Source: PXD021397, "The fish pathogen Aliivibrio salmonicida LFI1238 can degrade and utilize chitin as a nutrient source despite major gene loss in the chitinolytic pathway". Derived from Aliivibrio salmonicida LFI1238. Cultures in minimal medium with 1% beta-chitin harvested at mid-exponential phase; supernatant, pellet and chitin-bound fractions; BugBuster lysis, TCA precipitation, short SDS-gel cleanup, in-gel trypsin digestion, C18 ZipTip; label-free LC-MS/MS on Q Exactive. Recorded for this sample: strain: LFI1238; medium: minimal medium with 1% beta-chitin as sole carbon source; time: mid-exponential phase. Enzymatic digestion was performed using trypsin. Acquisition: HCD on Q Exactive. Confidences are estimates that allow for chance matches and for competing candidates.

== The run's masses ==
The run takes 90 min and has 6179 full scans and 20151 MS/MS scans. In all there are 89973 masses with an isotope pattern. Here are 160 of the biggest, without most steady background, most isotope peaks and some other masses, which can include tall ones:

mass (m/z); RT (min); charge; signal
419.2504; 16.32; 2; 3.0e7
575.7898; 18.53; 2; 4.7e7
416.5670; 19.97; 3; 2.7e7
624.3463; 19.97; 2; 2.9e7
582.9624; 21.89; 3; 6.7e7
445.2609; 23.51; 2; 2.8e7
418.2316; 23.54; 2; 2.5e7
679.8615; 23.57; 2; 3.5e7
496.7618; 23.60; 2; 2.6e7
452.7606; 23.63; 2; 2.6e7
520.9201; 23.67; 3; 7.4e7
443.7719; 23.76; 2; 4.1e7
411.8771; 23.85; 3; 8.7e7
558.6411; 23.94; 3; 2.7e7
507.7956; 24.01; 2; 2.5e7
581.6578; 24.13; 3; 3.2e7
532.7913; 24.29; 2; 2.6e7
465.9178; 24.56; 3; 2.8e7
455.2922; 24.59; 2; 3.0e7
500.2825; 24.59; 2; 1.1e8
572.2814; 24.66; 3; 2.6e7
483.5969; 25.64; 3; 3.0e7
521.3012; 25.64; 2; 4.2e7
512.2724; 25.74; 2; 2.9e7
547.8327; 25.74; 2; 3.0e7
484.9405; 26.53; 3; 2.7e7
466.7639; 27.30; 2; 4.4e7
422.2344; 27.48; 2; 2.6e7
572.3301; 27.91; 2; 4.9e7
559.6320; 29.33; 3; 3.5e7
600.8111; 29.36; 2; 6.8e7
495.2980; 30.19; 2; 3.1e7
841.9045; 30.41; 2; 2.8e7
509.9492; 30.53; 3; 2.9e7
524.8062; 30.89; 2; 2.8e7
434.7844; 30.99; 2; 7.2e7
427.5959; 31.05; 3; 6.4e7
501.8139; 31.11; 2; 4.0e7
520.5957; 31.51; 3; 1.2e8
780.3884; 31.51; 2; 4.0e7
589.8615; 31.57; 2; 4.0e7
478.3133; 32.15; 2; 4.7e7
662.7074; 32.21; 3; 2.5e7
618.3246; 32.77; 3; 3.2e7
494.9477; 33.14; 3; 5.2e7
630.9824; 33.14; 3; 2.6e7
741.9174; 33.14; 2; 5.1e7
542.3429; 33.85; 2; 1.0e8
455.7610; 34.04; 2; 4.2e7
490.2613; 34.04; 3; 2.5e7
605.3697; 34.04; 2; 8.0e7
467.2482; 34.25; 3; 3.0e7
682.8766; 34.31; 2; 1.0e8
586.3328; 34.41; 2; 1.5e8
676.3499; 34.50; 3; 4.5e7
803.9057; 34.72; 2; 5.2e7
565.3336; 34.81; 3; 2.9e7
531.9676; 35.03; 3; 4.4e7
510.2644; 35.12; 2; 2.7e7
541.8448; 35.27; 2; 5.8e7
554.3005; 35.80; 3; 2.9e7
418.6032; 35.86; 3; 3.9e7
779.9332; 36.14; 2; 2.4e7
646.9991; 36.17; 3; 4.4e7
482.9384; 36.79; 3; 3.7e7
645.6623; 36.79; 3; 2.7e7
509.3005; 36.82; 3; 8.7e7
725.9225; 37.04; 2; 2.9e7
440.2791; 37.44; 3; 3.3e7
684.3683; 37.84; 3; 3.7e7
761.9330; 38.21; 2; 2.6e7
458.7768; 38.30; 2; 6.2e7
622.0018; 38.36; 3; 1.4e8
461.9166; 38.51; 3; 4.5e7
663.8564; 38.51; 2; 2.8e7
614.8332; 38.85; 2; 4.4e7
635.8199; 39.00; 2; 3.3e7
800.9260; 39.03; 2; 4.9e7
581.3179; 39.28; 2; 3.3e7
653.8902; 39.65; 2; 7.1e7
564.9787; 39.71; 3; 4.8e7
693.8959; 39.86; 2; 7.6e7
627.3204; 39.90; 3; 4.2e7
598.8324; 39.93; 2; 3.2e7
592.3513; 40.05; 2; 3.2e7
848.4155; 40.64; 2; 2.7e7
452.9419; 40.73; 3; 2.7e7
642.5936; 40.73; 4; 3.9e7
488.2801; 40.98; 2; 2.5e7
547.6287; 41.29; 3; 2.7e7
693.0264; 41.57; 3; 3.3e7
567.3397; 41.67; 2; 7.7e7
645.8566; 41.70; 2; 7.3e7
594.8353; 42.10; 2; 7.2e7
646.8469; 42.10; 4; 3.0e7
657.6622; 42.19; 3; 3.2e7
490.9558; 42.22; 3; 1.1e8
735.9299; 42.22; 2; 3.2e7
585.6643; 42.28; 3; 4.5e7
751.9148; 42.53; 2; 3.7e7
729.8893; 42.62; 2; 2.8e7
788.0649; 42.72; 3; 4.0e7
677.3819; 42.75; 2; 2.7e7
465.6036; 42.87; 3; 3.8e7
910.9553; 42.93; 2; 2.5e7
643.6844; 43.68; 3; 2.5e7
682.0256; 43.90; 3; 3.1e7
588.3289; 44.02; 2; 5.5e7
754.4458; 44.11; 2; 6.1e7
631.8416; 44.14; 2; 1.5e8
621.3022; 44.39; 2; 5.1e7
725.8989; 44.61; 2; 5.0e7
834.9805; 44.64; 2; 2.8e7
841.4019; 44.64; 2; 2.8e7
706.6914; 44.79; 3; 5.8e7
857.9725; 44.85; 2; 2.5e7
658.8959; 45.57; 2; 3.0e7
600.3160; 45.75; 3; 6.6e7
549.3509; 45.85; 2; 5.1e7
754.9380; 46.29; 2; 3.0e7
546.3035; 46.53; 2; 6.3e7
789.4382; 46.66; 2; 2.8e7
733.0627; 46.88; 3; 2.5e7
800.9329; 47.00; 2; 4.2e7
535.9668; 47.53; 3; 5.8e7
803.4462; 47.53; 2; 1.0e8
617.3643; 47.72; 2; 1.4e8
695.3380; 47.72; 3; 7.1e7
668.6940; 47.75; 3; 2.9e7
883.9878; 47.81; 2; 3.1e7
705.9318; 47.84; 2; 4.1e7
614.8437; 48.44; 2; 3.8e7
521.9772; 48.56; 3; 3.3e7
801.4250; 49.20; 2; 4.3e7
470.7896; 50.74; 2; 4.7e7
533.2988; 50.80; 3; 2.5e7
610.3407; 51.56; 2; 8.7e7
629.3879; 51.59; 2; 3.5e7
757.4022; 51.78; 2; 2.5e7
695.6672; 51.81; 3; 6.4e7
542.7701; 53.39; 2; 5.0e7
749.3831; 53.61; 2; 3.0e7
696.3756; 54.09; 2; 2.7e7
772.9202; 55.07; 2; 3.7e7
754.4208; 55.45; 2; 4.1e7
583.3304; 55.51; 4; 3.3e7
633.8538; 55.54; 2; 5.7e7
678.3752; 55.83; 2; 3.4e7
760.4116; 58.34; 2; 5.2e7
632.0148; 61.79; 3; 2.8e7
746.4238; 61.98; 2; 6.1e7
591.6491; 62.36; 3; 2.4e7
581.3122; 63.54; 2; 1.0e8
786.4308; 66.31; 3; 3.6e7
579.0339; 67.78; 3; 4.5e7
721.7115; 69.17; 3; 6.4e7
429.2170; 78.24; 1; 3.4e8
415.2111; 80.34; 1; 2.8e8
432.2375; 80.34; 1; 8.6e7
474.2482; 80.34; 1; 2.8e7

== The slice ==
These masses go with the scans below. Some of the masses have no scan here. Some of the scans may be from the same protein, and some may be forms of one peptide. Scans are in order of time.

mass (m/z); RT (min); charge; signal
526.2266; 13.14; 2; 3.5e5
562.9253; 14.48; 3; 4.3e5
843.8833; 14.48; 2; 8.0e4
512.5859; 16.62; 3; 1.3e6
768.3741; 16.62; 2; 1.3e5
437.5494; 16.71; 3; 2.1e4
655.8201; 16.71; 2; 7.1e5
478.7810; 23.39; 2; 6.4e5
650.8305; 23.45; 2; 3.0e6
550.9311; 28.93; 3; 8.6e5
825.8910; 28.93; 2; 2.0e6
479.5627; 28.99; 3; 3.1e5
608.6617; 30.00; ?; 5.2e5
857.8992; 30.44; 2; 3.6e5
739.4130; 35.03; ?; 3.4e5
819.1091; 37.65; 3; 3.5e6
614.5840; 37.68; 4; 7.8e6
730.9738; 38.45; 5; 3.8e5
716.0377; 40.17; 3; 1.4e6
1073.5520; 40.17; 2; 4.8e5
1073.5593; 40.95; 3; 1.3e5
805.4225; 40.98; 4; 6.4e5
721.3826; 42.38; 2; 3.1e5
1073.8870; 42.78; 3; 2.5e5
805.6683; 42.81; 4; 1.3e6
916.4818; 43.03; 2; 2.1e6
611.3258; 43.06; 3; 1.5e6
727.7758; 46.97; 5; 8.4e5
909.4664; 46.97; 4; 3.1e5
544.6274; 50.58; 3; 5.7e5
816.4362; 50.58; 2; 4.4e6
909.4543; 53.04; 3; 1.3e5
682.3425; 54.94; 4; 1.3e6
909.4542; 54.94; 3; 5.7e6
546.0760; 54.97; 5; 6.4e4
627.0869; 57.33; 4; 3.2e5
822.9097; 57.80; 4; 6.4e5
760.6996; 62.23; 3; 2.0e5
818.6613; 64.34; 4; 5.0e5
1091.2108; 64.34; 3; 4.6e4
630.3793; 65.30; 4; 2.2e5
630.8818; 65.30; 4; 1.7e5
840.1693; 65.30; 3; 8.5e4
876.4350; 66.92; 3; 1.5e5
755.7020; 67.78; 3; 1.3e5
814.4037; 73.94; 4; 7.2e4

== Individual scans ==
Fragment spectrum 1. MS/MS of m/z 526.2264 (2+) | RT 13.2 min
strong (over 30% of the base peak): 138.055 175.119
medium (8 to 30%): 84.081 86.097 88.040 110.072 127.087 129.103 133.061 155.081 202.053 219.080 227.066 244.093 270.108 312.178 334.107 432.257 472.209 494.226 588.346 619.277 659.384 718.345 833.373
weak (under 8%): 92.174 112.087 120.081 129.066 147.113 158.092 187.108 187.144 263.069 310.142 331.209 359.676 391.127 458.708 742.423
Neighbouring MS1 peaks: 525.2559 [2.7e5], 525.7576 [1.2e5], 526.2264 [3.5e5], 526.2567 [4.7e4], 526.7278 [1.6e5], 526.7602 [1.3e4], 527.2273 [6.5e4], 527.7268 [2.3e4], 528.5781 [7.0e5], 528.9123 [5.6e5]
Peak labels:
175.119 y1
312.178 y2
472.209 y3
619.277 y4
310.142 y4^2
718.345 y5
359.676 y5^2
833.373 y6
219.080 b2
334.107 b3
158.092 y1-NH3
155.081 b2-CH4SO
270.108 b3-CH4SO
494.226 prec-CH4SO^2
88.040 D immonium
110.072 H immonium
112.087 R-NH3 immonium
120.081 F immonium
First choice: AM[Oxidation]DVFC[Carbamidomethyl]HR, 99%
Source protein: Acetate kinase (ackA, B6EI59)
Further peaks fit a co-eluting peptide: DQM[Oxidation]AGVTGVR, 2+, precursor 525.26. Ions: b2 244.093, y3 331.209, b3 391.127, y4 432.257, y6 588.346, y7 659.384

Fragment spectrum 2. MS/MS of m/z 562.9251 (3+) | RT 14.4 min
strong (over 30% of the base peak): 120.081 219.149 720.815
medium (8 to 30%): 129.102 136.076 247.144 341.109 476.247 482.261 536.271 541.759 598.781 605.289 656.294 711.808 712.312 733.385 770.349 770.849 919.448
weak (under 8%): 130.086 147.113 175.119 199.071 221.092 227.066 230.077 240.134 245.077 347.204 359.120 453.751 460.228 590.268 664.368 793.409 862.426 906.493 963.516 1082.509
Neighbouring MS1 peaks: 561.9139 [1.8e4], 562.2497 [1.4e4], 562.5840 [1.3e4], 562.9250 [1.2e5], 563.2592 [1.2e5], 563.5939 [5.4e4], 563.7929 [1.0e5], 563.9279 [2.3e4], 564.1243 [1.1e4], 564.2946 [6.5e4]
Peak labels:
175.119 y1
347.204 y3
476.247 y4
605.289 y5
733.385 y6
862.426 y7
919.448 y8
460.228 y8^2
1082.509 y9
541.759 y9^2
598.781 y10^2
656.294 y11^2
720.815 y12^2
770.349 y13^2
247.144 b2
590.268 y10-NH3^2
711.808 y12-H2O^2
219.149 a2
227.066 internal-ED-H2O
230.077 internal-DN
245.077 internal-ED
341.109 internal-EDN-H2O
359.120 internal-EDN
120.081 F immonium
136.076 Y immonium
712.312 y12-H2O^2 M+1
770.849 y13^2 M+1
First choice: FVEDNYGEKEEATR, 99%
Source protein: Acetate kinase (ackA, B6EI59)
Further peaks fit a co-eluting peptide: YGIEKPYEK, 2+, precursor 563.79. Ions: y1 147.113, b2 221.092, y4 536.271, y5 664.368, y6 793.409, y7 906.493, y8 963.516

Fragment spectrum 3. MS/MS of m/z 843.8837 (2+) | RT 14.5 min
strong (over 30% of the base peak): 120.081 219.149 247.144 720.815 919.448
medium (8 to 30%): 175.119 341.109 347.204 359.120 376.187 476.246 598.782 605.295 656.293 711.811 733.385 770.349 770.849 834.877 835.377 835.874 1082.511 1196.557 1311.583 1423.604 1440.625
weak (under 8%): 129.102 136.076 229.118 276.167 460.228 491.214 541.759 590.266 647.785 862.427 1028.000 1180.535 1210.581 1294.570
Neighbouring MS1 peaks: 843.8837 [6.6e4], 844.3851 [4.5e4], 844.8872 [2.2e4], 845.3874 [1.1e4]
The same neutral mass as scan 2, at another charge and at about the same time. Recurring here: scan 2's y8, y8^2, y9, y9^2, y10^2, y11^2, y12^2 and y13^2.
Peak labels:
175.119 y1
276.167 y2
347.204 y3
476.246 y4
605.295 y5
733.385 y6
862.427 y7
919.448 y8
460.228 y8^2
1082.511 y9
541.759 y9^2
1196.557 y10
598.782 y10^2
1311.583 y11
656.293 y11^2
1440.625 y12
720.815 y12^2
770.349 y13^2
247.144 b2
376.187 b3
491.214 b4
590.266 y10-NH3^2
647.785 y11-NH3^2
1423.604 y12-NH3
711.811 y12-H2O^2
219.149 a2
834.877 prec-H2O^2
835.377 prec-NH3^2
229.118 internal-VE
341.109 internal-EDN-H2O
359.120 internal-EDN
120.081 F immonium
136.076 Y immonium
770.849 y13^2 M+1
835.874 prec-NH3^2 M+1
First choice: FVEDNYGEKEEATR, 99%
Source protein: Acetate kinase (ackA, B6EI59)

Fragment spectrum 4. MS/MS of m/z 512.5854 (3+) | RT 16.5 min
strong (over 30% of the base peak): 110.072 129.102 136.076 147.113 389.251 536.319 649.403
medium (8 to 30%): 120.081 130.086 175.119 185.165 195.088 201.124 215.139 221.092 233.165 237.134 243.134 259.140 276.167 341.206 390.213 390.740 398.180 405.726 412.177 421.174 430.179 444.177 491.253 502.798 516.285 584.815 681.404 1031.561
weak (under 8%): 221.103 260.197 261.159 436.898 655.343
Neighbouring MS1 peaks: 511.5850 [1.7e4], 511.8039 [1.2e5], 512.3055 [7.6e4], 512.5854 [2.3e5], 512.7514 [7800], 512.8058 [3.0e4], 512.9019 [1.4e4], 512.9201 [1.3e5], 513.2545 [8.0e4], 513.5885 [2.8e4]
Peak labels:
175.119 y1
276.167 y2
389.251 y3
536.319 y4
649.403 y5
1031.561 y9
516.285 y9^2
584.815 y10^2
390.213 y10^3
221.092 b2
444.177 b8^2
259.140 y2-NH3
491.253 prec-CH4SO^3
195.088 internal-HG
215.139 internal-IT
233.165 internal-LF-CO
261.159 internal-LF
110.072 H immonium
120.081 F immonium
136.076 Y immonium
First choice: YGM[Oxidation]HGTSHLFITR, 99%
Source protein: Acetate kinase (ackA, B6EI59)

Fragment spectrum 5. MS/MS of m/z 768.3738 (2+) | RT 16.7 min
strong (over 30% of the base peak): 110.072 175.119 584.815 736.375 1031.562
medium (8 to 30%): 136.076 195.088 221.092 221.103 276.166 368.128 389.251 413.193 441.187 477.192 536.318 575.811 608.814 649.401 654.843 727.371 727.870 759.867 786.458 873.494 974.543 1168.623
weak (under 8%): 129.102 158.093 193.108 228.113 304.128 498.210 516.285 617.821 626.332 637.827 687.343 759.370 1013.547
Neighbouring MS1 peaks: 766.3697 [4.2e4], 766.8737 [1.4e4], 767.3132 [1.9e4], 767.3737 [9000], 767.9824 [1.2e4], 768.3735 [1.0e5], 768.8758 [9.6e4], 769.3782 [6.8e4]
The same neutral mass as scan 4, in a different charge state and at about the same time. Shared peaks include that scan's y1, y2, y3, y4, y5, y9, y9^2 and y10^2.
Peak labels:
175.119 y1
276.166 y2
389.251 y3
536.318 y4
649.401 y5
786.458 y6
873.494 y7
974.543 y8
1031.562 y9
516.285 y9^2
1168.623 y10
584.815 y10^2
221.092 b2
368.128 b3
158.093 y1-NH3
1013.547 y9-H2O
575.811 y10-H2O^2
304.128 b3-CH4SO
441.187 b4-CH4SO
498.210 b5-CH4SO
736.375 prec-CH4SO^2
759.370 prec-H2O^2
759.867 prec-NH3^2
195.088 internal-HG
110.072 H immonium
136.076 Y immonium
First choice: YGM[Oxidation]HGTSHLFITR, 99%
Source protein: Acetate kinase (ackA, B6EI59)

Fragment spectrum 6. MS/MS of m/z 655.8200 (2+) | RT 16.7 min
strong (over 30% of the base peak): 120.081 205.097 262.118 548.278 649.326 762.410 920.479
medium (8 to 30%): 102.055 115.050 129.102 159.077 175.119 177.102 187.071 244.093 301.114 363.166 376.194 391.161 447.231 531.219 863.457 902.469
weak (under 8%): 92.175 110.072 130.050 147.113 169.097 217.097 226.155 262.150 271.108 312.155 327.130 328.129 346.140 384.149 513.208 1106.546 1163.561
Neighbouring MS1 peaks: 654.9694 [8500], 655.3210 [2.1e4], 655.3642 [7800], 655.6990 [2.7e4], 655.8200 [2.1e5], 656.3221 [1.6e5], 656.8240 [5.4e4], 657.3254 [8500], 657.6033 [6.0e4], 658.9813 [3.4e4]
Peak labels:
175.119 y1
262.150 y2
376.194 y3
447.231 y4
548.278 y5
649.326 y6
762.410 y7
863.457 y8
920.479 y9
1106.546 y11
1163.561 y12
205.097 b2
262.118 b3
391.161 b4
902.469 y9-H2O
531.219 b6-H2O
177.102 a2
363.166 a4
115.050 internal-GG
159.077 internal-GT
187.071 internal-GE
244.093 internal-GGE
301.114 internal-GGEG
102.055 E immonium
120.081 F immonium
First choice: FGGEGTITTANSR, 99%
Source protein: Acetate kinase (ackA, B6EI59)

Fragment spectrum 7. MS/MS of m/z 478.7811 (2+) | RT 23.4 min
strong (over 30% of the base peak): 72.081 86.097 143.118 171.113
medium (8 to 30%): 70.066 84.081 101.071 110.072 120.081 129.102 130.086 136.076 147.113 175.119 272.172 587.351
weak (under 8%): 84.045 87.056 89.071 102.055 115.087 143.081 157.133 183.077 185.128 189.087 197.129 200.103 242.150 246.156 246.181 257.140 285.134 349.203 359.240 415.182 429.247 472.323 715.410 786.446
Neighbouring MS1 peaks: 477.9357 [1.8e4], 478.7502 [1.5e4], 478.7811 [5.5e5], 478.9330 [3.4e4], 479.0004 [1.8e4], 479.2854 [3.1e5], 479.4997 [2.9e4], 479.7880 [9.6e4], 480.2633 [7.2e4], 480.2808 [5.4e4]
Peak labels:
175.119 y1
246.156 y2
359.240 y3
472.323 y4
587.351 y5
715.410 y6
786.446 y7
429.247 y8^2
171.113 b2
242.150 b3
349.203 y6-H2O^2
143.118 a2
115.087 internal-AA-CO
143.081 internal-AA
157.133 internal-LA-CO
185.128 internal-LA
200.103 internal-AQ
72.081 V immonium
84.045 Q-NH3 immonium
86.097 L/I immonium
101.071 Q immonium
First choice: VAAQDLLAR, 99%
Source protein: Glycerol-3-phosphate dehydrogenase [NAD(P)+] (gpsA, B6EN67)

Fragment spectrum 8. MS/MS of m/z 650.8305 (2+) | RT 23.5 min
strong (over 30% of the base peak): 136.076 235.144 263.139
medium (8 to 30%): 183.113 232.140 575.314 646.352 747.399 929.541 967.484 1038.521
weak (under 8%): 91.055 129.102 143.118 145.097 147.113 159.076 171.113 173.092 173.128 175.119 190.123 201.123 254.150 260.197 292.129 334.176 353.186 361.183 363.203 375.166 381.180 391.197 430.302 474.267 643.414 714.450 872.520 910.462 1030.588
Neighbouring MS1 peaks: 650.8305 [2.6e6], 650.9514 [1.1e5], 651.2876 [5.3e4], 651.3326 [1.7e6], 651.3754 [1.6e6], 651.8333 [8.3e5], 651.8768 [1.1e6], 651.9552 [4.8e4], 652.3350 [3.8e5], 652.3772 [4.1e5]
Peak labels:
175.119 y1
232.140 y2
361.183 y3
474.267 y4
575.314 y5
646.352 y6
747.399 y7
910.462 y8
967.484 y9
1038.521 y10
263.139 b2
334.176 b3
391.197 b4
235.144 a2
363.203 a4
143.118 internal-VA-CO
145.097 internal-TA-CO
171.113 internal-VA
173.092 internal-TA
292.129 internal-AGY
136.076 Y immonium
First choice: YVAGYTATLEGR, 99%
Source protein: Acetate kinase (ackA, B6EI59)
Further peaks fit a co-eluting peptide: LSATGGTANVAVLK, 2+, precursor 651.37. Ions: y1 147.113, b2 201.123, y2 260.197, y4 430.302, y6 643.414, y7 714.450, y9 872.520, y10 929.541, y11 1030.588

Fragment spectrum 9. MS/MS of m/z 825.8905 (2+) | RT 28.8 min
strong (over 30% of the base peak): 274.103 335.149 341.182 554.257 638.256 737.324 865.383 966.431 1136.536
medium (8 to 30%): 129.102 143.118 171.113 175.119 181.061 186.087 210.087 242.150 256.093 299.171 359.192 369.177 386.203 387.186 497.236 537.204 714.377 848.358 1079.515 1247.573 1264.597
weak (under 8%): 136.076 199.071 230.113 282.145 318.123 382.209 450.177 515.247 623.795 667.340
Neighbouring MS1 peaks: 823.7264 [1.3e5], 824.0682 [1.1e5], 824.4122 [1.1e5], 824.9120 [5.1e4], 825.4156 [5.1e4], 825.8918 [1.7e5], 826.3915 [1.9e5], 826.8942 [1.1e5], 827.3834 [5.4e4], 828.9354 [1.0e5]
Peak labels:
175.119 y1
335.149 y2
450.177 y3
537.204 y4
638.256 y5
737.324 y6
865.383 y7
966.431 y8
1079.515 y9
1136.536 y10
1264.597 y11
274.103 b3
387.186 b4
515.247 b5
318.123 y2-NH3
848.358 y7-NH3
1247.573 y11-NH3
623.795 y11-H2O^2
199.071 b2-H2O
256.093 b3-H2O
369.177 b4-H2O
497.236 b5-H2O
554.257 b6-H2O
667.340 b7-H2O
359.192 a4
143.118 internal-GL-CO
171.113 internal-GL
186.087 internal-QG
230.113 internal-TQ
242.150 internal-LQ
299.171 internal-GLQ
386.203 internal-SGLQ
First choice: ESGLQGLTQVTSDC[Carbamidomethyl]R, 99%
Source protein: Acetate kinase (ackA, B6EI59)

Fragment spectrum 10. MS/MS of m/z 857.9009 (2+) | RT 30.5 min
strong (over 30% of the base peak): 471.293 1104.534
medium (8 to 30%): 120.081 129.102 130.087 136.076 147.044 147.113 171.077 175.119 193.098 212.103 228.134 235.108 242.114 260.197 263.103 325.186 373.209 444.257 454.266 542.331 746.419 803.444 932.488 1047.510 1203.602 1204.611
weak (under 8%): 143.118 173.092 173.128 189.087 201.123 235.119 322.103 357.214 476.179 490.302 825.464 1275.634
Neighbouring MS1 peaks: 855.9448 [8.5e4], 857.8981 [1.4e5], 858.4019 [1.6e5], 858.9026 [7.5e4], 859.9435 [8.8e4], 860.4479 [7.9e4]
Peak labels:
175.119 y1
803.444 y7
1047.510 y9
1104.534 y10
1203.602 b11-CH4SO
357.214 internal-KLD
120.081 F immonium
1204.611 b11-CH4SO M+1
First choice: MFANFGPM[Oxidation]NKLDSAR, 45%
Source protein: Ribosomal RNA small subunit methyltransferase C (rsmC, B6EL06), if the peptide is right

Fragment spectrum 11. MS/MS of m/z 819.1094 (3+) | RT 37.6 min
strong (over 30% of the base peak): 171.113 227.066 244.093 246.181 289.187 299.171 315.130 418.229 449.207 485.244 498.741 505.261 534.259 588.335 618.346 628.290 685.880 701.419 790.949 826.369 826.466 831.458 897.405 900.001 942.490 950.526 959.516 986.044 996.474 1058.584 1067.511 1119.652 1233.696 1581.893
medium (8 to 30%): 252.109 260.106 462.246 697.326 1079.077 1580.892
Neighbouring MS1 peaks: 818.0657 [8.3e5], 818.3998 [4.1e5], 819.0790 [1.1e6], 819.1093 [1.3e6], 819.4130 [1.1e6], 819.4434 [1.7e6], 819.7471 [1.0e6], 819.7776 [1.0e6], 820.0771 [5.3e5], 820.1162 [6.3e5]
Peak labels:
289.187 y3
418.229 y4
588.335 y6
701.419 y7
1119.652 y11
1233.696 y12
685.880 y13^2
1580.892 y15
790.949 y15^2
826.466 y16^2
900.001 y17^2
950.526 y18^2
986.044 y19^2
1079.077 y21^2
171.113 b2
299.171 b3
244.093 internal-QD
252.109 internal-HN
315.130 internal-QDA
462.246 internal-PLHN
1581.893 y15 M+1
First choice: GIQDAATFAPLHNPAHIIGIEAAK, 99%
Source protein: Acetate kinase (ackA, B6EI59)

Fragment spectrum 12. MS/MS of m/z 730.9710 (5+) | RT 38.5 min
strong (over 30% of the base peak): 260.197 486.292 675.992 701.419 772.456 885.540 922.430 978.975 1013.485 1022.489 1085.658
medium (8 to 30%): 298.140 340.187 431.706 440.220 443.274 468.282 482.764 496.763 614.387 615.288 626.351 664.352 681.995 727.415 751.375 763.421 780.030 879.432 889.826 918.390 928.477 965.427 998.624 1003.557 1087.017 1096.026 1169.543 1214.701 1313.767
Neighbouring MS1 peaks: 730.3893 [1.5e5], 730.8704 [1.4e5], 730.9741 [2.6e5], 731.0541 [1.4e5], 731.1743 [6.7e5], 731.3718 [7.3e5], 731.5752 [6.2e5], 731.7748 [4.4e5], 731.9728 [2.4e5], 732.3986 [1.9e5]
Peak labels:
260.197 y2
486.292 y4
614.387 y5
701.419 y6
772.456 y7
885.540 y8
443.274 y8^2
998.624 y9
1085.658 y10
1214.701 y11
1313.767 y12
751.375 b7
879.432 b8
440.220 b8^2
496.763 b9^2
922.430 b18^2
615.288 b18^3
978.975 b19^2
1022.489 b20^2
681.995 b20^3
1096.026 b21^2
1169.543 b22^2
780.030 b22^3
468.282 y4-H2O
431.706 b8-NH3^2
1013.485 b20-H2O^2
1087.017 b21-H2O^2
340.187 internal-PEL
First choice: LDGKHEAQLGEGAAHEEALSFM[Oxidation]VESILASKPELK, 99%
Source protein: Acetate kinase (ackA, B6EI59)

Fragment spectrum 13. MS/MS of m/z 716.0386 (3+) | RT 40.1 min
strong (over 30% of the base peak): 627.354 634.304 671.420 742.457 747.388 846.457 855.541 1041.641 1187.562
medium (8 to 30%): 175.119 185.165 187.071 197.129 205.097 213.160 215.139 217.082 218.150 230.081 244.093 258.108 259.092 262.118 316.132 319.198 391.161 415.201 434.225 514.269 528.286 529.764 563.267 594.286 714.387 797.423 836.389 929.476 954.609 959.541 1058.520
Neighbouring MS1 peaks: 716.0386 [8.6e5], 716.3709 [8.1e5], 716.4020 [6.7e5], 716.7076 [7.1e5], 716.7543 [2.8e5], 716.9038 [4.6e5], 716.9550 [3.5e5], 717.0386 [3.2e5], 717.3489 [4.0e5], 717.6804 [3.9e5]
Peak labels:
218.150 y2
319.198 y3
434.225 y4
563.267 y5
634.304 y6
747.388 y7
846.457 y8
959.541 y9
197.129 b2
415.201 b4
514.269 b5
627.354 b6
714.387 b7
929.476 b9
1058.520 b10
1187.562 b11
797.423 b8-H2O
185.165 internal-VI-CO
213.160 internal-VI
217.082 internal-DT
244.093 internal-NE
259.092 internal-EE
316.132 internal-PAM[Oxidation]
528.286 internal-PAM[Oxidation]VI
First choice: VPAM[Oxidation]VISTNEELVIAEDTAK, 90%; or PVAM[Oxidation]VISTNEELVIAEDTAK, 5%
These differ by one swap of neighbours.
Source protein: Acetate kinase (ackA, B6EI59)
Further peaks fit a co-eluting peptide: FGGESVLAGNIIVR, 2+, precursor 716.40. Ions: y1 175.119, b2 205.097, b3 262.118, b4 391.161, y6 671.420, y7 742.457, y8 855.541, y9 954.609, y10 1041.641

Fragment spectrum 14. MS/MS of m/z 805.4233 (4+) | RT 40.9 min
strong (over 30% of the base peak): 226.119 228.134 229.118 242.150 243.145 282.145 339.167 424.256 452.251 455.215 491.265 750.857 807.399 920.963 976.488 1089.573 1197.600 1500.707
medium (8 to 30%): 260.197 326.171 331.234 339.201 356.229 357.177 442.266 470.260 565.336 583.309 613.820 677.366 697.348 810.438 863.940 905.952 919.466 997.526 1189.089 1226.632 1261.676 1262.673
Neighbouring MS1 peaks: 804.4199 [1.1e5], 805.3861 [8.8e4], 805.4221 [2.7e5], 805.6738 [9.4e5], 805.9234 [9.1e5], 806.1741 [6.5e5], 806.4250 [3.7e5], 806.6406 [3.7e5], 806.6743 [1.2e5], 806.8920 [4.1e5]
Peak labels:
260.197 y2
331.234 y3
491.265 y4
677.366 y6
919.466 y9
976.488 y10
1089.573 y11
1226.632 y12
613.820 y12^2
1500.707 y14
750.857 y14^2
807.399 y15^2
863.940 y16^2
920.963 y17^2
1197.600 y22^2
997.526 y28^3
229.118 b2
357.177 b4
470.260 b5
1189.089 y22-NH3^2
282.145 b3-H2O
339.167 b4-H2O
452.251 b5-H2O
565.336 b6-H2O
1261.676 b12-H2O
1262.673 b12-NH3
442.266 a5
228.134 internal-LN
242.150 internal-AGL
243.145 internal-NK
326.171 internal-PVE
356.229 internal-LNK
455.215 internal-PVEE
First choice: EVAGLLNKPVEEVNIINC[Carbamidomethyl]HLGNGASVC[Carbamidomethyl]AIK, 99%
Source protein: Acetate kinase (ackA, B6EI59)

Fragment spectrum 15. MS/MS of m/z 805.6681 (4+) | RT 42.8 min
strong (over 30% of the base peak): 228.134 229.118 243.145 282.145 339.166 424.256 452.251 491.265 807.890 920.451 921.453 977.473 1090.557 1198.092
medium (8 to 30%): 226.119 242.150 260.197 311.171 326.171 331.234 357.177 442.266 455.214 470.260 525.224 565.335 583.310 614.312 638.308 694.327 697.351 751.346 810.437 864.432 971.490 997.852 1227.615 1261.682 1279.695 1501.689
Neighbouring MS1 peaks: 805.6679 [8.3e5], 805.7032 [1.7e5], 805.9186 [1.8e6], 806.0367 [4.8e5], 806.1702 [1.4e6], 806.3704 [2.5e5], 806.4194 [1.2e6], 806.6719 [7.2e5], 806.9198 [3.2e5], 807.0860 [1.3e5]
Compared with scan 14, the neutral mass is about 0.98 Da heavier. The peaks in common include scan 14's b2, b4, b5, y2, y3 and y4. Shifted by that mass, divided by the ion's charge: scan 14's y9 to 920.451, y10 to 977.473, y11 to 1090.557, y12 to 1227.615, y12^2 to 614.312.
Peak labels:
260.197 y2
331.234 y3
491.265 y4
920.451 y9
977.473 y10
1090.557 y11
1227.615 y12
614.312 y12^2
694.327 y13^2
1501.689 y14
751.346 y14^2
807.890 y15^2
864.432 y16^2
921.453 y17^2
1198.092 y22^2
997.852 y28^3
229.118 b2
357.177 b4
470.260 b5
1279.695 b12
282.145 b3-H2O
339.166 b4-H2O
452.251 b5-H2O
565.335 b6-H2O
1261.682 b12-H2O
442.266 a5
228.134 internal-LN
242.150 internal-AGL
243.145 internal-NK
326.171 internal-PVE
455.214 internal-PVEE
525.224 internal-INC[Carbamidomethyl]H
First choice: EVAGLLNKPVEEVNIINC[Carbamidomethyl]HLGN[Deamidated]GASVC[Carbamidomethyl]AIK, 90%
Source protein: Acetate kinase (ackA, B6EI59)

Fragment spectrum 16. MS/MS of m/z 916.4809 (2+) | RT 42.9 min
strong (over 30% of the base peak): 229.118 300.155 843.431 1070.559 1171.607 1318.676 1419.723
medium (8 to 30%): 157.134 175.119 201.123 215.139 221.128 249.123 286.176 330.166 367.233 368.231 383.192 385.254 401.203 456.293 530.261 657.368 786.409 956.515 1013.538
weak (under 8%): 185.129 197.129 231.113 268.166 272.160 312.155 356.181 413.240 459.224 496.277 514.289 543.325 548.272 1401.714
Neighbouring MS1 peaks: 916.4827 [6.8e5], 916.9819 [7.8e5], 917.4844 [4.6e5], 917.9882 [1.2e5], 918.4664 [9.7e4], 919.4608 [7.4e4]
Peak labels:
175.119 y1
385.254 y3
456.293 y4
543.325 y5
657.368 y6
786.409 y7
843.431 y8
956.515 y9
1013.538 y10
1070.559 y11
1171.607 y12
1318.676 y13
1419.723 y14
229.118 b2
300.155 b3
413.240 b4
514.289 b5
368.231 y3-NH3
1401.714 y14-H2O
496.277 b5-H2O
201.123 a2
272.160 a3
157.134 internal-AI-CO
185.129 internal-AI
197.129 internal-IT-H2O
215.139 internal-IT
221.128 internal-TF-CO
231.113 internal-TF-H2O
249.123 internal-TF
268.166 internal-AIT-H2O
286.176 internal-AIT
401.203 internal-DAIT
First choice: LDAITFTGGIGENSAPIR, 99%
Source protein: Acetate kinase (ackA, B6EI59)

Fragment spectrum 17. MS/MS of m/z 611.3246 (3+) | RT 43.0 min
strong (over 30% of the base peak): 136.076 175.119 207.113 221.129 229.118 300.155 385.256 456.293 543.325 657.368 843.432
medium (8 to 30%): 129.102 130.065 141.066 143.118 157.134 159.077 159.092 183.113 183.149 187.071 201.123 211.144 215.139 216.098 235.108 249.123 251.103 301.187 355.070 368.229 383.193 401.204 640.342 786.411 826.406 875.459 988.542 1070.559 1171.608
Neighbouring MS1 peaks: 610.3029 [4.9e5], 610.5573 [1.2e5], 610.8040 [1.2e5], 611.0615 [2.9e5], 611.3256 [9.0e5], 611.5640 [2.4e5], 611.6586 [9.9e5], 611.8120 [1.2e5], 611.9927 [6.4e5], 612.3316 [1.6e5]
The same neutral mass as scan 16, at another charge and at about the same time. The peaks in common include that scan's y3, y4, y5, y6, y7, y8, y11 and y12.
Peak labels:
175.119 y1
385.256 y3
456.293 y4
543.325 y5
657.368 y6
786.411 y7
843.432 y8
1070.559 y11
1171.608 y12
229.118 b2
300.155 b3
368.229 y3-NH3
640.342 y6-NH3
826.406 y8-NH3
201.123 a2
141.066 internal-TG-H2O
159.077 internal-TG
183.149 internal-PI-CO
187.071 internal-DA
211.144 internal-PI
215.139 internal-IT
216.098 internal-TGG
221.129 internal-TF-CO
249.123 internal-TF
401.204 internal-DAIT
First choice: LDAITFTGGIGENSAPIR, 98%
Source protein: Acetate kinase (ackA, B6EI59)

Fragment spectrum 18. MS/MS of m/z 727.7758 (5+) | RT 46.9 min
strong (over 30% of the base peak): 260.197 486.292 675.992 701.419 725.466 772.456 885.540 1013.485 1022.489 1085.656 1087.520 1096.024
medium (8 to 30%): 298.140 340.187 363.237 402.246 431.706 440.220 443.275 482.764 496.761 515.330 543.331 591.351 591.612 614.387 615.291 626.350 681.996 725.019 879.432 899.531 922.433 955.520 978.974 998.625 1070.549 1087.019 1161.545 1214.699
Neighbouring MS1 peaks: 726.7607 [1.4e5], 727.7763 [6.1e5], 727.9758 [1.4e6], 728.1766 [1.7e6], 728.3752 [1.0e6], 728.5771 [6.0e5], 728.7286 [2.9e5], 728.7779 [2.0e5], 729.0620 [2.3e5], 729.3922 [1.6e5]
Against scan 12, the neutral mass is about 15.98 Da lighter. Recurring here: that scan's y5, y6, y7, y8, y8^2, y9, y10 and y11. Shifted by that mass, divided by the ion's charge: scan 12's b22^2 to 1161.545.
Peak labels:
260.197 y2
486.292 y4
614.387 y5
701.419 y6
772.456 y7
885.540 y8
443.275 y8^2
998.625 y9
1085.656 y10
543.331 y10^2
1214.699 y11
879.432 b8
440.220 b8^2
496.761 b9^2
591.612 b17^3
922.433 b18^2
615.291 b18^3
978.974 b19^2
1022.489 b20^2
681.996 b20^3
1096.024 b21^2
1161.545 b22^2
431.706 b8-NH3^2
1013.485 b20-H2O^2
1087.019 b21-H2O^2
1087.520 b21-NH3^2
340.187 internal-PEL
First choice: LDGKHEAQLGEGAAHEEALSFMVESILASKPELK, 99%
Source protein: Acetate kinase (ackA, B6EI59)

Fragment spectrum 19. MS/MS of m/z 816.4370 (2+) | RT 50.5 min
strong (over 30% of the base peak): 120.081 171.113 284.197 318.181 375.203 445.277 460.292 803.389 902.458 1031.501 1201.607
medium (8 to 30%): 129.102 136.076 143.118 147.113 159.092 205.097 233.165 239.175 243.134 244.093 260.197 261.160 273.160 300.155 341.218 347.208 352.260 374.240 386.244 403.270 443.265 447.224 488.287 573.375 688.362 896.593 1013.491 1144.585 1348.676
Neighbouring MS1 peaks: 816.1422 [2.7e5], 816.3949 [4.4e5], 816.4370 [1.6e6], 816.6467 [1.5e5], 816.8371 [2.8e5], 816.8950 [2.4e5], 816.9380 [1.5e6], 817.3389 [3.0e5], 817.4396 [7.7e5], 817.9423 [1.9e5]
Peak labels:
147.113 y1
260.197 y2
374.240 y3
445.277 y4
688.362 y6
803.389 y7
902.458 y8
1031.501 y9
1144.585 y10
1201.607 y11
1348.676 y12
171.113 b2
284.197 b3
488.287 b5
129.102 y1-H2O
1013.491 y9-H2O
143.118 a2
460.292 a5
205.097 internal-FG
233.165 internal-IF-CO
243.134 internal-IE
244.093 internal-NE
261.160 internal-IF
300.155 internal-GIE
318.181 internal-GIF
375.203 internal-GIFG
447.224 internal-FGIE
120.081 F immonium
First choice: LGIFGIEVDNEANLK, 99%
Source protein: Acetate kinase (ackA, B6EI59)

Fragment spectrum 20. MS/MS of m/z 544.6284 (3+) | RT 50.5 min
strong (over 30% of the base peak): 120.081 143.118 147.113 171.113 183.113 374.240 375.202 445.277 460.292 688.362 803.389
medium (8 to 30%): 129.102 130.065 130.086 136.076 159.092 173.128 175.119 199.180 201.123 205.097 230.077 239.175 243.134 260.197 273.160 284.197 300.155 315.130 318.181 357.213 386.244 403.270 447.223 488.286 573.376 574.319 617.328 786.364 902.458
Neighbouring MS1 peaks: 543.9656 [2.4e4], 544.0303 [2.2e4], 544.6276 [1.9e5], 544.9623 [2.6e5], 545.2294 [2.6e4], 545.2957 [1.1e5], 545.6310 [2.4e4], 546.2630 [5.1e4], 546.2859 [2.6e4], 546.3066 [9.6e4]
Same neutral mass as scan 19, in a different charge state and at about the same time. Recurring here: that scan's b5, y1, y2, y3, y4, y6, y7 and y8.
Peak labels:
147.113 y1
260.197 y2
374.240 y3
445.277 y4
574.319 y5
688.362 y6
803.389 y7
902.458 y8
171.113 b2
284.197 b3
488.286 b5
129.102 y1-H2O
130.086 y1-NH3
357.213 y3-NH3
786.364 y7-NH3
143.118 a2
460.292 a5
205.097 internal-FG
230.077 internal-DN
243.134 internal-IE
300.155 internal-GIE
315.130 internal-NEA
318.181 internal-GIF
375.202 internal-GIFG
447.223 internal-FGIE
120.081 F immonium
First choice: LGIFGIEVDNEANLK, 99%
Source protein: Acetate kinase (ackA, B6EI59)

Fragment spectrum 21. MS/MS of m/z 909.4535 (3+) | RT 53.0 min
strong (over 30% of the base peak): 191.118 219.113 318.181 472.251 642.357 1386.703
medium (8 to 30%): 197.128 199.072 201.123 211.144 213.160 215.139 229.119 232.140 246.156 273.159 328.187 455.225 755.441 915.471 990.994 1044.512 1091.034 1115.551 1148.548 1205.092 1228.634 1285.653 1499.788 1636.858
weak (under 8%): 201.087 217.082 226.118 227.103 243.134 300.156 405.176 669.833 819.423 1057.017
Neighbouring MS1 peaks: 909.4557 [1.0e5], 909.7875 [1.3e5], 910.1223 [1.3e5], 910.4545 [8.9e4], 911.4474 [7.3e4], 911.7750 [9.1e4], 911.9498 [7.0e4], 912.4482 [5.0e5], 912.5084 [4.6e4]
Peak labels:
246.156 y2
472.251 y4
642.357 y6
755.441 y7
915.471 y8
1044.512 y9
1115.551 y10
1228.634 y11
1285.653 y12
1386.703 y13
1499.788 y14
1636.858 y15
990.994 y19^2
1091.034 y21^2
1148.548 y22^2
1205.092 y23^2
219.113 b2
318.181 b3
455.225 y4-NH3
191.118 a2
197.128 internal-LT-H2O
199.072 internal-ES-H2O
201.087 internal-AE
201.123 internal-ID-CO
211.144 internal-LP
213.160 internal-VI
215.139 internal-LT
217.082 internal-ES
227.103 internal-PE
229.119 internal-ID
300.156 internal-IDA
328.187 internal-VID
First choice: FAVIDAESGAEHLTGLAEC[Carbamidomethyl]LGLPEAR, 99%
Source protein: Acetate kinase (ackA, B6EI59)

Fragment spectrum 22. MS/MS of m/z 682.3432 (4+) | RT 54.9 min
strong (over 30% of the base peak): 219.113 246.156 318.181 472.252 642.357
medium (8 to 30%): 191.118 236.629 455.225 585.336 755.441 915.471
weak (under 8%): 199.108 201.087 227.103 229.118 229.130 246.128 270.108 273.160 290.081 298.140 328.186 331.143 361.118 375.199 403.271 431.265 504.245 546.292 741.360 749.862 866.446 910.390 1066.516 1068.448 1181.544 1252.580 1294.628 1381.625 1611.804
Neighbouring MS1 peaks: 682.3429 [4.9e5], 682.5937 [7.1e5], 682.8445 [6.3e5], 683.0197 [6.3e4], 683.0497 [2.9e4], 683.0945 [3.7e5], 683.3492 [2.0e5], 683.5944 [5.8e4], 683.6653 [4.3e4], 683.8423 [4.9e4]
Same neutral mass as scan 21, at another charge, but 2 min later. Recurring here: scan 21's b2, b3, y2, y4, y6, y7 and y8.
Peak labels:
246.156 y2
375.199 y3
472.252 y4
236.629 y4^2
585.336 y5
642.357 y6
755.441 y7
915.471 y8
219.113 b2
318.181 b3
431.265 b4
546.292 b5
749.862 b15^2
1611.804 b16
229.130 y2-NH3
455.225 y4-NH3
191.118 a2
403.271 a4
199.108 internal-PE-CO
201.087 internal-AE
227.103 internal-PE
229.118 internal-ID
290.081 internal-EC[Carbamidomethyl]
298.140 internal-PEA
328.186 internal-VID
331.143 internal-C[Carbamidomethyl]LG
361.118 internal-AEC[Carbamidomethyl]
First choice: FAVIDAESGAEHLTGLAEC[Carbamidomethyl]LGLPEAR, 99%
Source protein: Acetate kinase (ackA, B6EI59)

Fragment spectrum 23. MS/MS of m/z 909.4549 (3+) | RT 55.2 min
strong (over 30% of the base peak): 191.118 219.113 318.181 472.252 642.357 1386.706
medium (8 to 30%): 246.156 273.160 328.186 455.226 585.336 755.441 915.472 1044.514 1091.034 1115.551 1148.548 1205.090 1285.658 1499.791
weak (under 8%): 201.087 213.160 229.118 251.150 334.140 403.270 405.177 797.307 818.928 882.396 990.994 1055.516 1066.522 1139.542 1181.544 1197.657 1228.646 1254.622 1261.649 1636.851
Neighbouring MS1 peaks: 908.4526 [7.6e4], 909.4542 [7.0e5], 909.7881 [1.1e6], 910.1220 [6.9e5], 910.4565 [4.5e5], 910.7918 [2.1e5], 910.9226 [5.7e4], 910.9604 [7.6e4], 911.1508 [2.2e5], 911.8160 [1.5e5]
Same neutral mass as scan 22, at another charge and at about the same time. The peaks in common include that scan's b2, b3, y2, y4, y5, y6, y7 and y8.
Peak labels:
246.156 y2
472.252 y4
585.336 y5
642.357 y6
755.441 y7
915.472 y8
1044.514 y9
1115.551 y10
1228.646 y11
1285.658 y12
1386.706 y13
1499.791 y14
1636.851 y15
818.928 y15^2
990.994 y19^2
1055.516 y20^2
1091.034 y21^2
1148.548 y22^2
1205.090 y23^2
1254.622 y24^2
219.113 b2
318.181 b3
455.226 y4-NH3
1139.542 y22-H2O^2
191.118 a2
201.087 internal-AE
213.160 internal-VI
229.118 internal-ID
251.150 internal-HL
328.186 internal-VID
First choice: FAVIDAESGAEHLTGLAEC[Carbamidomethyl]LGLPEAR, 99%
Source protein: Acetate kinase (ackA, B6EI59)

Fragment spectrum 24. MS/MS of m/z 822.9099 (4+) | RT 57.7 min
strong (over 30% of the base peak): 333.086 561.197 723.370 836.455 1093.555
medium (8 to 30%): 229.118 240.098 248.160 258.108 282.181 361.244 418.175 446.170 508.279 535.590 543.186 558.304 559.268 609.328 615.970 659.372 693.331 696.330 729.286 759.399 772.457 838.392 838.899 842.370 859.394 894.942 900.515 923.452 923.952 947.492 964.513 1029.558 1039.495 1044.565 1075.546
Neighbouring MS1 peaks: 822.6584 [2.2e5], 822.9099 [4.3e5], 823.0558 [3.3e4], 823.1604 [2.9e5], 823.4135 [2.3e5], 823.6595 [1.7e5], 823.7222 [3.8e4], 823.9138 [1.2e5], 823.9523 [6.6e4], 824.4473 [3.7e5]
Peak labels:
248.160 y2
361.244 y3
508.279 y4
609.328 y5
723.370 y6
836.455 y7
964.513 y8
1093.555 y9
333.086 b3
446.170 b4
561.197 b5
729.286 b7
842.370 b8
535.590 b14^3
838.392 b15^2
559.268 b15^3
894.942 b16^2
923.452 b17^2
615.970 b17^3
659.372 y6-CH4SO
772.457 y7-CH4SO
900.515 y8-CH4SO
947.492 y8-NH3
1029.558 y9-CH4SO
1075.546 y9-H2O
543.186 b5-H2O
1039.495 b19-H2O^2
418.175 a4
229.118 internal-DI
240.098 internal-EQ-H2O
258.108 internal-EQ
282.181 internal-PAI
838.899 b15^2 M+1
923.952 b17^2 M+1
First choice: C[Carbamidomethyl]GDIDPAIIFHLHDALGYSVEQINTM[Oxidation]LTK selected as M+1, 99%
Source protein: Acetate kinase (ackA, B6EI59)

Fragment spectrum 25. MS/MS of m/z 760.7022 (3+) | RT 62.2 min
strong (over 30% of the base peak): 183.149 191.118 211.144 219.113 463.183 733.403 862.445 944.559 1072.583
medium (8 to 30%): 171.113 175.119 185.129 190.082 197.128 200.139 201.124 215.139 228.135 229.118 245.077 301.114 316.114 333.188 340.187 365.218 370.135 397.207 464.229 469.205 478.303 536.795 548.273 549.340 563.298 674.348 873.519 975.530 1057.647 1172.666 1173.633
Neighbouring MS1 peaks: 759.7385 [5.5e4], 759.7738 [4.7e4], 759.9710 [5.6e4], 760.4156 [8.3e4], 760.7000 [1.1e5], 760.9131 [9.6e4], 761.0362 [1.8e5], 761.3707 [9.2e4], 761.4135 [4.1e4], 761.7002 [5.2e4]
Peak labels:
175.119 y1
333.188 y3
464.229 y4
563.298 y5
733.403 y7
862.445 y8
975.530 y9
1072.583 y10
536.795 y10^2
1173.633 y11
301.114 b3
370.135 b4-H2O
469.205 b5-H2O
171.113 internal-GL
183.149 internal-PL-CO
197.128 internal-LT-H2O
211.144 internal-PL
215.139 internal-LT
340.187 internal-PLE
397.207 internal-PLEG
First choice: N[Deamidated]GQSVDTSM[Oxidation]GLTPLEGLVMGTR, 85%; or NGQ[Deamidated]SVDTSM[Oxidation]GLTPLEGLVMGTR, 5%
The peaks do not settle the modification site.
Source protein: Acetate kinase (ackA, B6EI59)

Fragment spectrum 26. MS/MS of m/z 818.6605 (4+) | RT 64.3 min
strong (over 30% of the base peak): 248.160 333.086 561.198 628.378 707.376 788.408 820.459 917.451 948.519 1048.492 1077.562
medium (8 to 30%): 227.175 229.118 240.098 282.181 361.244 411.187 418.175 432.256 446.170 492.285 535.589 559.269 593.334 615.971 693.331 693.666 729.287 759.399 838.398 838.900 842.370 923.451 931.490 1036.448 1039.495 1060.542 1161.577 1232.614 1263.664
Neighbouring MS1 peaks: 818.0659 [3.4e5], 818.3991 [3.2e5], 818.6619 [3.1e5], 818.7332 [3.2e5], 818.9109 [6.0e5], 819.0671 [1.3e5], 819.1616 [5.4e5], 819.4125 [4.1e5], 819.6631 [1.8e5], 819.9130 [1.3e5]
Peak labels:
248.160 y2
361.244 y3
492.285 y4
593.334 y5
707.376 y6
820.459 y7
948.519 y8
1077.562 y9
1263.664 y11
333.086 b3
446.170 b4
561.198 b5
729.287 b7
842.370 b8
535.589 b14^3
838.398 b15^2
559.269 b15^3
923.451 b17^2
615.971 b17^3
1048.492 b19^2
931.490 y8-NH3
1060.542 y9-NH3
1039.495 b19-H2O^2
418.175 a4
227.175 internal-II
229.118 internal-DI
282.181 internal-PAI
838.900 b15^2 M+1
First choice: C[Carbamidomethyl]GDIDPAIIFHLHDALGYSVEQINTMLTK, 99%
Source protein: Acetate kinase (ackA, B6EI59)
Further peaks fit a co-eluting peptide: ELEGLSYEDIAAIMEC[Carbamidomethyl]PVGTVR, 3+, precursor 818.06. Ions: y4 432.256, y6 628.378, y7 788.408, y8 917.451, b9 1036.448, y10 1161.577, y11 1232.614

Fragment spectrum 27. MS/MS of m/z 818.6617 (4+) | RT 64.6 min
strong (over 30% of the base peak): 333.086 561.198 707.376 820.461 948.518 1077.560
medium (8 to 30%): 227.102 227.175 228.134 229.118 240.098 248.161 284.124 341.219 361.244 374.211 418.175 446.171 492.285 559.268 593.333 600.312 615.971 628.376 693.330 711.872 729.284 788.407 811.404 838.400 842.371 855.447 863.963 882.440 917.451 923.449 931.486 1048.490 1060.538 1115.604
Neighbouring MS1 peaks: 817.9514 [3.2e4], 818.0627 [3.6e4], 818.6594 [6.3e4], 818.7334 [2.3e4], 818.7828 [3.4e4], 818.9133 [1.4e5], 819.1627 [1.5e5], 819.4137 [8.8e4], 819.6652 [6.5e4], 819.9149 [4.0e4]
The same precursor as scan 26 and at about the same time. The peaks in common include scan 26's y2, y3, y4, y5, y6, y7, y8 and y9.
Peak labels:
248.161 y2
361.244 y3
492.285 y4
593.333 y5
707.376 y6
820.461 y7
948.518 y8
1077.560 y9
333.086 b3
446.171 b4
561.198 b5
729.284 b7
842.371 b8
838.400 b15^2
559.268 b15^3
923.449 b17^2
615.971 b17^3
1048.490 b19^2
931.486 y8-NH3
1060.538 y9-NH3
418.175 a4
227.175 internal-II
228.134 internal-IN
229.118 internal-DI
284.124 internal-DPA
First choice: C[Carbamidomethyl]GDIDPAIIFHLHDALGYSVEQINTMLTK, 99%
Source protein: Acetate kinase (ackA, B6EI59)

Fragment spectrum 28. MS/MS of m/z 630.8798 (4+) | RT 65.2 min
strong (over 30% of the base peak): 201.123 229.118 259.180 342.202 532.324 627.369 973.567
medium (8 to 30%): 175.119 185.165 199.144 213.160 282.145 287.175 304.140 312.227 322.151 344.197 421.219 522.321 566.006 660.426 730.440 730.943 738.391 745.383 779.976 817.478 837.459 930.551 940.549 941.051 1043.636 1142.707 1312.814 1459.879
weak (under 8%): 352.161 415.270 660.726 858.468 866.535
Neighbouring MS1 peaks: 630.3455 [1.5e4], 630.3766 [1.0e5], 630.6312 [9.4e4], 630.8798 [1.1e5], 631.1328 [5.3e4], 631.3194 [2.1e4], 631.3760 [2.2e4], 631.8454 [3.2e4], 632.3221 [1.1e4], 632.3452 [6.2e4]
Peak labels:
175.119 y1
532.324 y4
660.426 y5
930.551 y8
1043.636 y9
522.321 y9^2
1142.707 y10
1312.814 y12
1459.879 y13
730.440 y13^2
779.976 y14^2
566.006 y15^3
940.549 y17^2
627.369 y17^3
229.118 b2
342.202 b3
201.123 a2
185.165 internal-LV-CO
199.144 internal-VV
213.160 internal-LV
304.140 internal-PSH-H2O
312.227 internal-LVV
322.151 internal-PSH
421.219 internal-VPSH
730.943 y13^2 M+1
941.051 y17^2 M+1
First choice: DLLVVVPSHVFGLVLGNVKPFLR selected as M+2, 99%
Source protein: Glycerol-3-phosphate dehydrogenase [NAD(P)+] (gpsA, B6EN67)

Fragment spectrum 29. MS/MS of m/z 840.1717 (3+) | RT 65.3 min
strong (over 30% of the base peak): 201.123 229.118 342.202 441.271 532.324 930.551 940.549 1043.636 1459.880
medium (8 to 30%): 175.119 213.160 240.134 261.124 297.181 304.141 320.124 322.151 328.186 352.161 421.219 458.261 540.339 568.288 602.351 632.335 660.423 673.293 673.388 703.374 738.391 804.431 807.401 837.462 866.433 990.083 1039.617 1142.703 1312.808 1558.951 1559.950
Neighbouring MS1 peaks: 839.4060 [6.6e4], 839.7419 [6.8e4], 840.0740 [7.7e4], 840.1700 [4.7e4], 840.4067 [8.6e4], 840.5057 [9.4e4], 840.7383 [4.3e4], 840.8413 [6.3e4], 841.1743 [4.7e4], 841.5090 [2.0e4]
Peak labels:
175.119 y1
532.324 y4
660.423 y5
930.551 y8
1043.636 y9
1142.703 y10
1312.808 y12
1459.880 y13
1558.951 y14
940.549 y17^2
990.083 y18^2
1039.617 y19^2
229.118 b2
342.202 b3
441.271 b4
540.339 b5
201.123 a2
213.160 internal-LV
304.141 internal-PSH-H2O
322.151 internal-PSH
421.219 internal-VPSH
568.288 internal-PSHVF
1559.950 y14 M+1
First choice: DLLVVVPSHVFGLVLGNVKPFLR, 99%
Source protein: Glycerol-3-phosphate dehydrogenase [NAD(P)+] (gpsA, B6EN67)
Further peaks fit a co-eluting peptide: FGDPAANPYLSYSAM[Oxidation]LMAGLDGIK, 3+, precursor 840.08. Ions: b3 320.124, y6 602.351, b7 673.293, y7 673.388, y8 804.431

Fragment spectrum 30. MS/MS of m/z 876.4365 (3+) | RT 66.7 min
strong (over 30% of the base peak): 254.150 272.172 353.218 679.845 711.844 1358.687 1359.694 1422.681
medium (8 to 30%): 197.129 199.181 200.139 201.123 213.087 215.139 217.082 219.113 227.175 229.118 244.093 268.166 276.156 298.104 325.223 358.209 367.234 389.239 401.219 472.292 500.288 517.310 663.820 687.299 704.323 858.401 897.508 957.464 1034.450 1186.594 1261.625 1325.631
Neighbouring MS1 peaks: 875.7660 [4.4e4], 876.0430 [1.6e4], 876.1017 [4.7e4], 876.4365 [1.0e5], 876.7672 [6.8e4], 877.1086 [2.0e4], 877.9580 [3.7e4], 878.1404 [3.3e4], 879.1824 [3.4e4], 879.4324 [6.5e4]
Peak labels:
276.156 y2
389.239 y3
1325.631 y11
1422.681 y12
711.844 y12^2
704.323 b6
858.401 b8
957.464 b9
1261.625 y11-CH4SO
1358.687 y12-CH4SO
679.845 y12-CH4SO^2
298.104 b3-NH3
687.299 b6-NH3
254.150 internal-PGV
268.166 internal-LPG
353.218 internal-PGVV
358.209 internal-FLP
367.234 internal-LPGV
500.288 internal-PGVVF
1359.694 y12-CH4SO M+1
First choice: ANEEFLPGVVFPPSLFM[Oxidation]ETDLEK selected as M+2, 90%
Source protein: Glycerol-3-phosphate dehydrogenase [NAD(P)+] (gpsA, B6EN67)

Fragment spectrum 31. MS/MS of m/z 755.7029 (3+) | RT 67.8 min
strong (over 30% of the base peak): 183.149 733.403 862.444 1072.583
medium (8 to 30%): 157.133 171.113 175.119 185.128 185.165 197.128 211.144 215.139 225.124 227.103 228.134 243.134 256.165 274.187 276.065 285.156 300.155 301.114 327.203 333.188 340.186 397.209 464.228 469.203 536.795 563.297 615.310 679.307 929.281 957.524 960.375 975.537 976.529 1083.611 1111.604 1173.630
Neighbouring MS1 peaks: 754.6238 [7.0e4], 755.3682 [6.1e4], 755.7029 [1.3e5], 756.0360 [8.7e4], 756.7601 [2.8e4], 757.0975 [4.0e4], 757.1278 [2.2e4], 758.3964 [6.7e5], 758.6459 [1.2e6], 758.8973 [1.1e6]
Peak labels:
175.119 y1
333.188 y3
464.228 y4
563.297 y5
733.403 y7
862.444 y8
975.537 y9
1072.583 y10
536.795 y10^2
1173.630 y11
301.114 b3
957.524 y9-H2O
469.203 b5-H2O
960.375 b10-H2O
171.113 internal-GL
183.149 internal-PL-CO
197.128 internal-LT-H2O
211.144 internal-PL
215.139 internal-LT
225.124 internal-LE-H2O
243.134 internal-LE
300.155 internal-LEG
340.186 internal-PLE
397.209 internal-PLEG
First choice: N[Deamidated]GQSVDTSMGLTPLEGLVMGTR selected as M+1, 90%
Source protein: Acetate kinase (ackA, B6EI59)

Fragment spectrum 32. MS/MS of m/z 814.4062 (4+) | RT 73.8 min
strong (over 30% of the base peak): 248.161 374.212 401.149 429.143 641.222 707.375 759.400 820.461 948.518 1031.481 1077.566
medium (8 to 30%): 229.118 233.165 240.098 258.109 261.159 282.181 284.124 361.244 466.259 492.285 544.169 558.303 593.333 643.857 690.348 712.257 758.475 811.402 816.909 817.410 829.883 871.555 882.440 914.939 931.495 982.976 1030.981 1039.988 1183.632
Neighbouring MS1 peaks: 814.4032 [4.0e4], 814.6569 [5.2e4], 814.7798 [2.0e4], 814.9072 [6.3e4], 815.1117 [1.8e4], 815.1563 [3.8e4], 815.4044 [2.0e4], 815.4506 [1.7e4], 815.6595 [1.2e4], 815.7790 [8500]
Against scan 26, the neutral mass is about 17.02 Da lighter. The peaks in common include that scan's y2, y3, y4, y5, y6, y7, y8 and y9. Shifted by that mass, divided by the ion's charge: scan 26's b4 to 429.143, b5 to 544.169, b7 to 712.257, b15^2 to 829.883, b17^2 to 914.939.
Peak labels:
248.161 y2
361.244 y3
492.285 y4
593.333 y5
707.375 y6
820.461 y7
948.518 y8
1077.566 y9
429.143 b4
544.169 b5
641.222 b6
712.257 b7
829.883 b15^2
914.939 b17^2
1039.988 b19^2
690.348 y6-NH3
931.495 y8-NH3
1030.981 b19-H2O^2
401.149 a4
229.118 internal-DI
233.165 internal-IF-CO
240.098 internal-EQ-H2O
258.109 internal-EQ
261.159 internal-IF
282.181 internal-PAI
284.124 internal-DPA
1031.481 b19-H2O^2 M+1
First choice: C[Pyro-carbamidomethyl]GDIDPAIIFHLHDALGYSVEQINTMLTK, 70%
Source protein: Acetate kinase (ackA, B6EI59), if the peptide is right

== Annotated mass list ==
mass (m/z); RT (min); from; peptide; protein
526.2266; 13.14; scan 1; AM[Oxidation]DVFC[Carbamidomethyl]HR; ackA
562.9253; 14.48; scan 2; FVEDNYGEKEEATR; ackA
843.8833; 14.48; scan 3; FVEDNYGEKEEATR; ackA
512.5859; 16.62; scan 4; YGM[Oxidation]HGTSHLFITR; ackA
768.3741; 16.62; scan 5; YGM[Oxidation]HGTSHLFITR; ackA
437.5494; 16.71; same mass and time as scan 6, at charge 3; FGGEGTITTANSR; ackA
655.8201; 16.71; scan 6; FGGEGTITTANSR; ackA
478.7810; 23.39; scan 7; VAAQDLLAR; gpsA
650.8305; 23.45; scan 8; YVAGYTATLEGR; ackA
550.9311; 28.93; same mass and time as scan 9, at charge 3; ESGLQGLTQVTSDC[Carbamidomethyl]R; ackA
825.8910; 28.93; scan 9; ESGLQGLTQVTSDC[Carbamidomethyl]R; ackA
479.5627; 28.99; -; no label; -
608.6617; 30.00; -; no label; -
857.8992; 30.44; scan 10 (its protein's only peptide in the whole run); MFANFGPM[Oxidation]NKLDSAR (only a guess); rsmC, if the peptide is right (rests on one peptide)
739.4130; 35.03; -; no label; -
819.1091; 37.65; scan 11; GIQDAATFAPLHNPAHIIGIEAAK; ackA
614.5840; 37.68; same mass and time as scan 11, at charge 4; GIQDAATFAPLHNPAHIIGIEAAK; ackA
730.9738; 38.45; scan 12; LDGKHEAQLGEGAAHEEALSFM[Oxidation]VESILASKPELK; ackA
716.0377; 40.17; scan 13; VPAM[Oxidation]VISTNEELVIAEDTAK; ackA
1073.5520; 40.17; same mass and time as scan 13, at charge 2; VPAM[Oxidation]VISTNEELVIAEDTAK; ackA
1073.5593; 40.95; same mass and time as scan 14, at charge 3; EVAGLLNKPVEEVNIINC[Carbamidomethyl]HLGNGASVC[Carbamidomethyl]AIK; ackA
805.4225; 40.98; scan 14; EVAGLLNKPVEEVNIINC[Carbamidomethyl]HLGNGASVC[Carbamidomethyl]AIK; ackA
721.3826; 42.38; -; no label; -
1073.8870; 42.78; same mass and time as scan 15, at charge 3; EVAGLLNKPVEEVNIINC[Carbamidomethyl]HLGN[Deamidated]GASVC[Carbamidomethyl]AIK; ackA
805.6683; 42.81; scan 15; EVAGLLNKPVEEVNIINC[Carbamidomethyl]HLGN[Deamidated]GASVC[Carbamidomethyl]AIK; ackA
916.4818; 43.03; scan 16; LDAITFTGGIGENSAPIR; ackA
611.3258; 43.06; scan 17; LDAITFTGGIGENSAPIR; ackA
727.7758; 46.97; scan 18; LDGKHEAQLGEGAAHEEALSFMVESILASKPELK; ackA
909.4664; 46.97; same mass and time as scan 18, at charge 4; LDGKHEAQLGEGAAHEEALSFMVESILASKPELK; ackA
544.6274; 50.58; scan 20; LGIFGIEVDNEANLK; ackA
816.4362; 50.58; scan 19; LGIFGIEVDNEANLK; ackA
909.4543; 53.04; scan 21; FAVIDAESGAEHLTGLAEC[Carbamidomethyl]LGLPEAR; ackA
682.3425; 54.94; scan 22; FAVIDAESGAEHLTGLAEC[Carbamidomethyl]LGLPEAR; ackA
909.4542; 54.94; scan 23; FAVIDAESGAEHLTGLAEC[Carbamidomethyl]LGLPEAR; ackA
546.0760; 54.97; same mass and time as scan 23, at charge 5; FAVIDAESGAEHLTGLAEC[Carbamidomethyl]LGLPEAR; ackA
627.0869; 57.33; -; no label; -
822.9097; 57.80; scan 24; C[Carbamidomethyl]GDIDPAIIFHLHDALGYSVEQINTM[Oxidation]LTK selected as M+1; ackA
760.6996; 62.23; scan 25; N[Deamidated]GQSVDTSM[Oxidation]GLTPLEGLVMGTR (site uncertain); ackA
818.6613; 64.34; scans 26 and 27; C[Carbamidomethyl]GDIDPAIIFHLHDALGYSVEQINTMLTK; ackA
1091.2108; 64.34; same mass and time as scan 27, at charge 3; C[Carbamidomethyl]GDIDPAIIFHLHDALGYSVEQINTMLTK; ackA
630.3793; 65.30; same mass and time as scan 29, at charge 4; DLLVVVPSHVFGLVLGNVKPFLR; gpsA
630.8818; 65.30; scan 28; DLLVVVPSHVFGLVLGNVKPFLR selected as M+2; gpsA
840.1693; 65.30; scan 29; DLLVVVPSHVFGLVLGNVKPFLR; gpsA
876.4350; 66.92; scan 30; ANEEFLPGVVFPPSLFM[Oxidation]ETDLEK selected as M+2; gpsA
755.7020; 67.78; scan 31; N[Deamidated]GQSVDTSMGLTPLEGLVMGTR selected as M+1; ackA
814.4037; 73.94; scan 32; C[Pyro-carbamidomethyl]GDIDPAIIFHLHDALGYSVEQINTMLTK (uncertain); ackA, if the peptide is right

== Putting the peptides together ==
- Scans 1, 2, 3, 4, 5, 6, 8, 9, 11, 12, 13, 14, 15, 16, 17, 18, 19, 20, 21, 22, 23, 24, 25, 26, 27 and 31: 15 peptides of Acetate kinase (ackA, B6EI59). These scans cover residues 17-42, 47-80, 110-133, 175-305, 309-338, 345-359 and 362-394 of its 398 residues. Scan 32 may belong here too.
- Scans 7, 28, 29 and 30: 3 peptides of Glycerol-3-phosphate dehydrogenase [NAD(P)+] (gpsA, B6EN67). These scans cover residues 56-78, 85-107 and 329-337 of its 343 residues.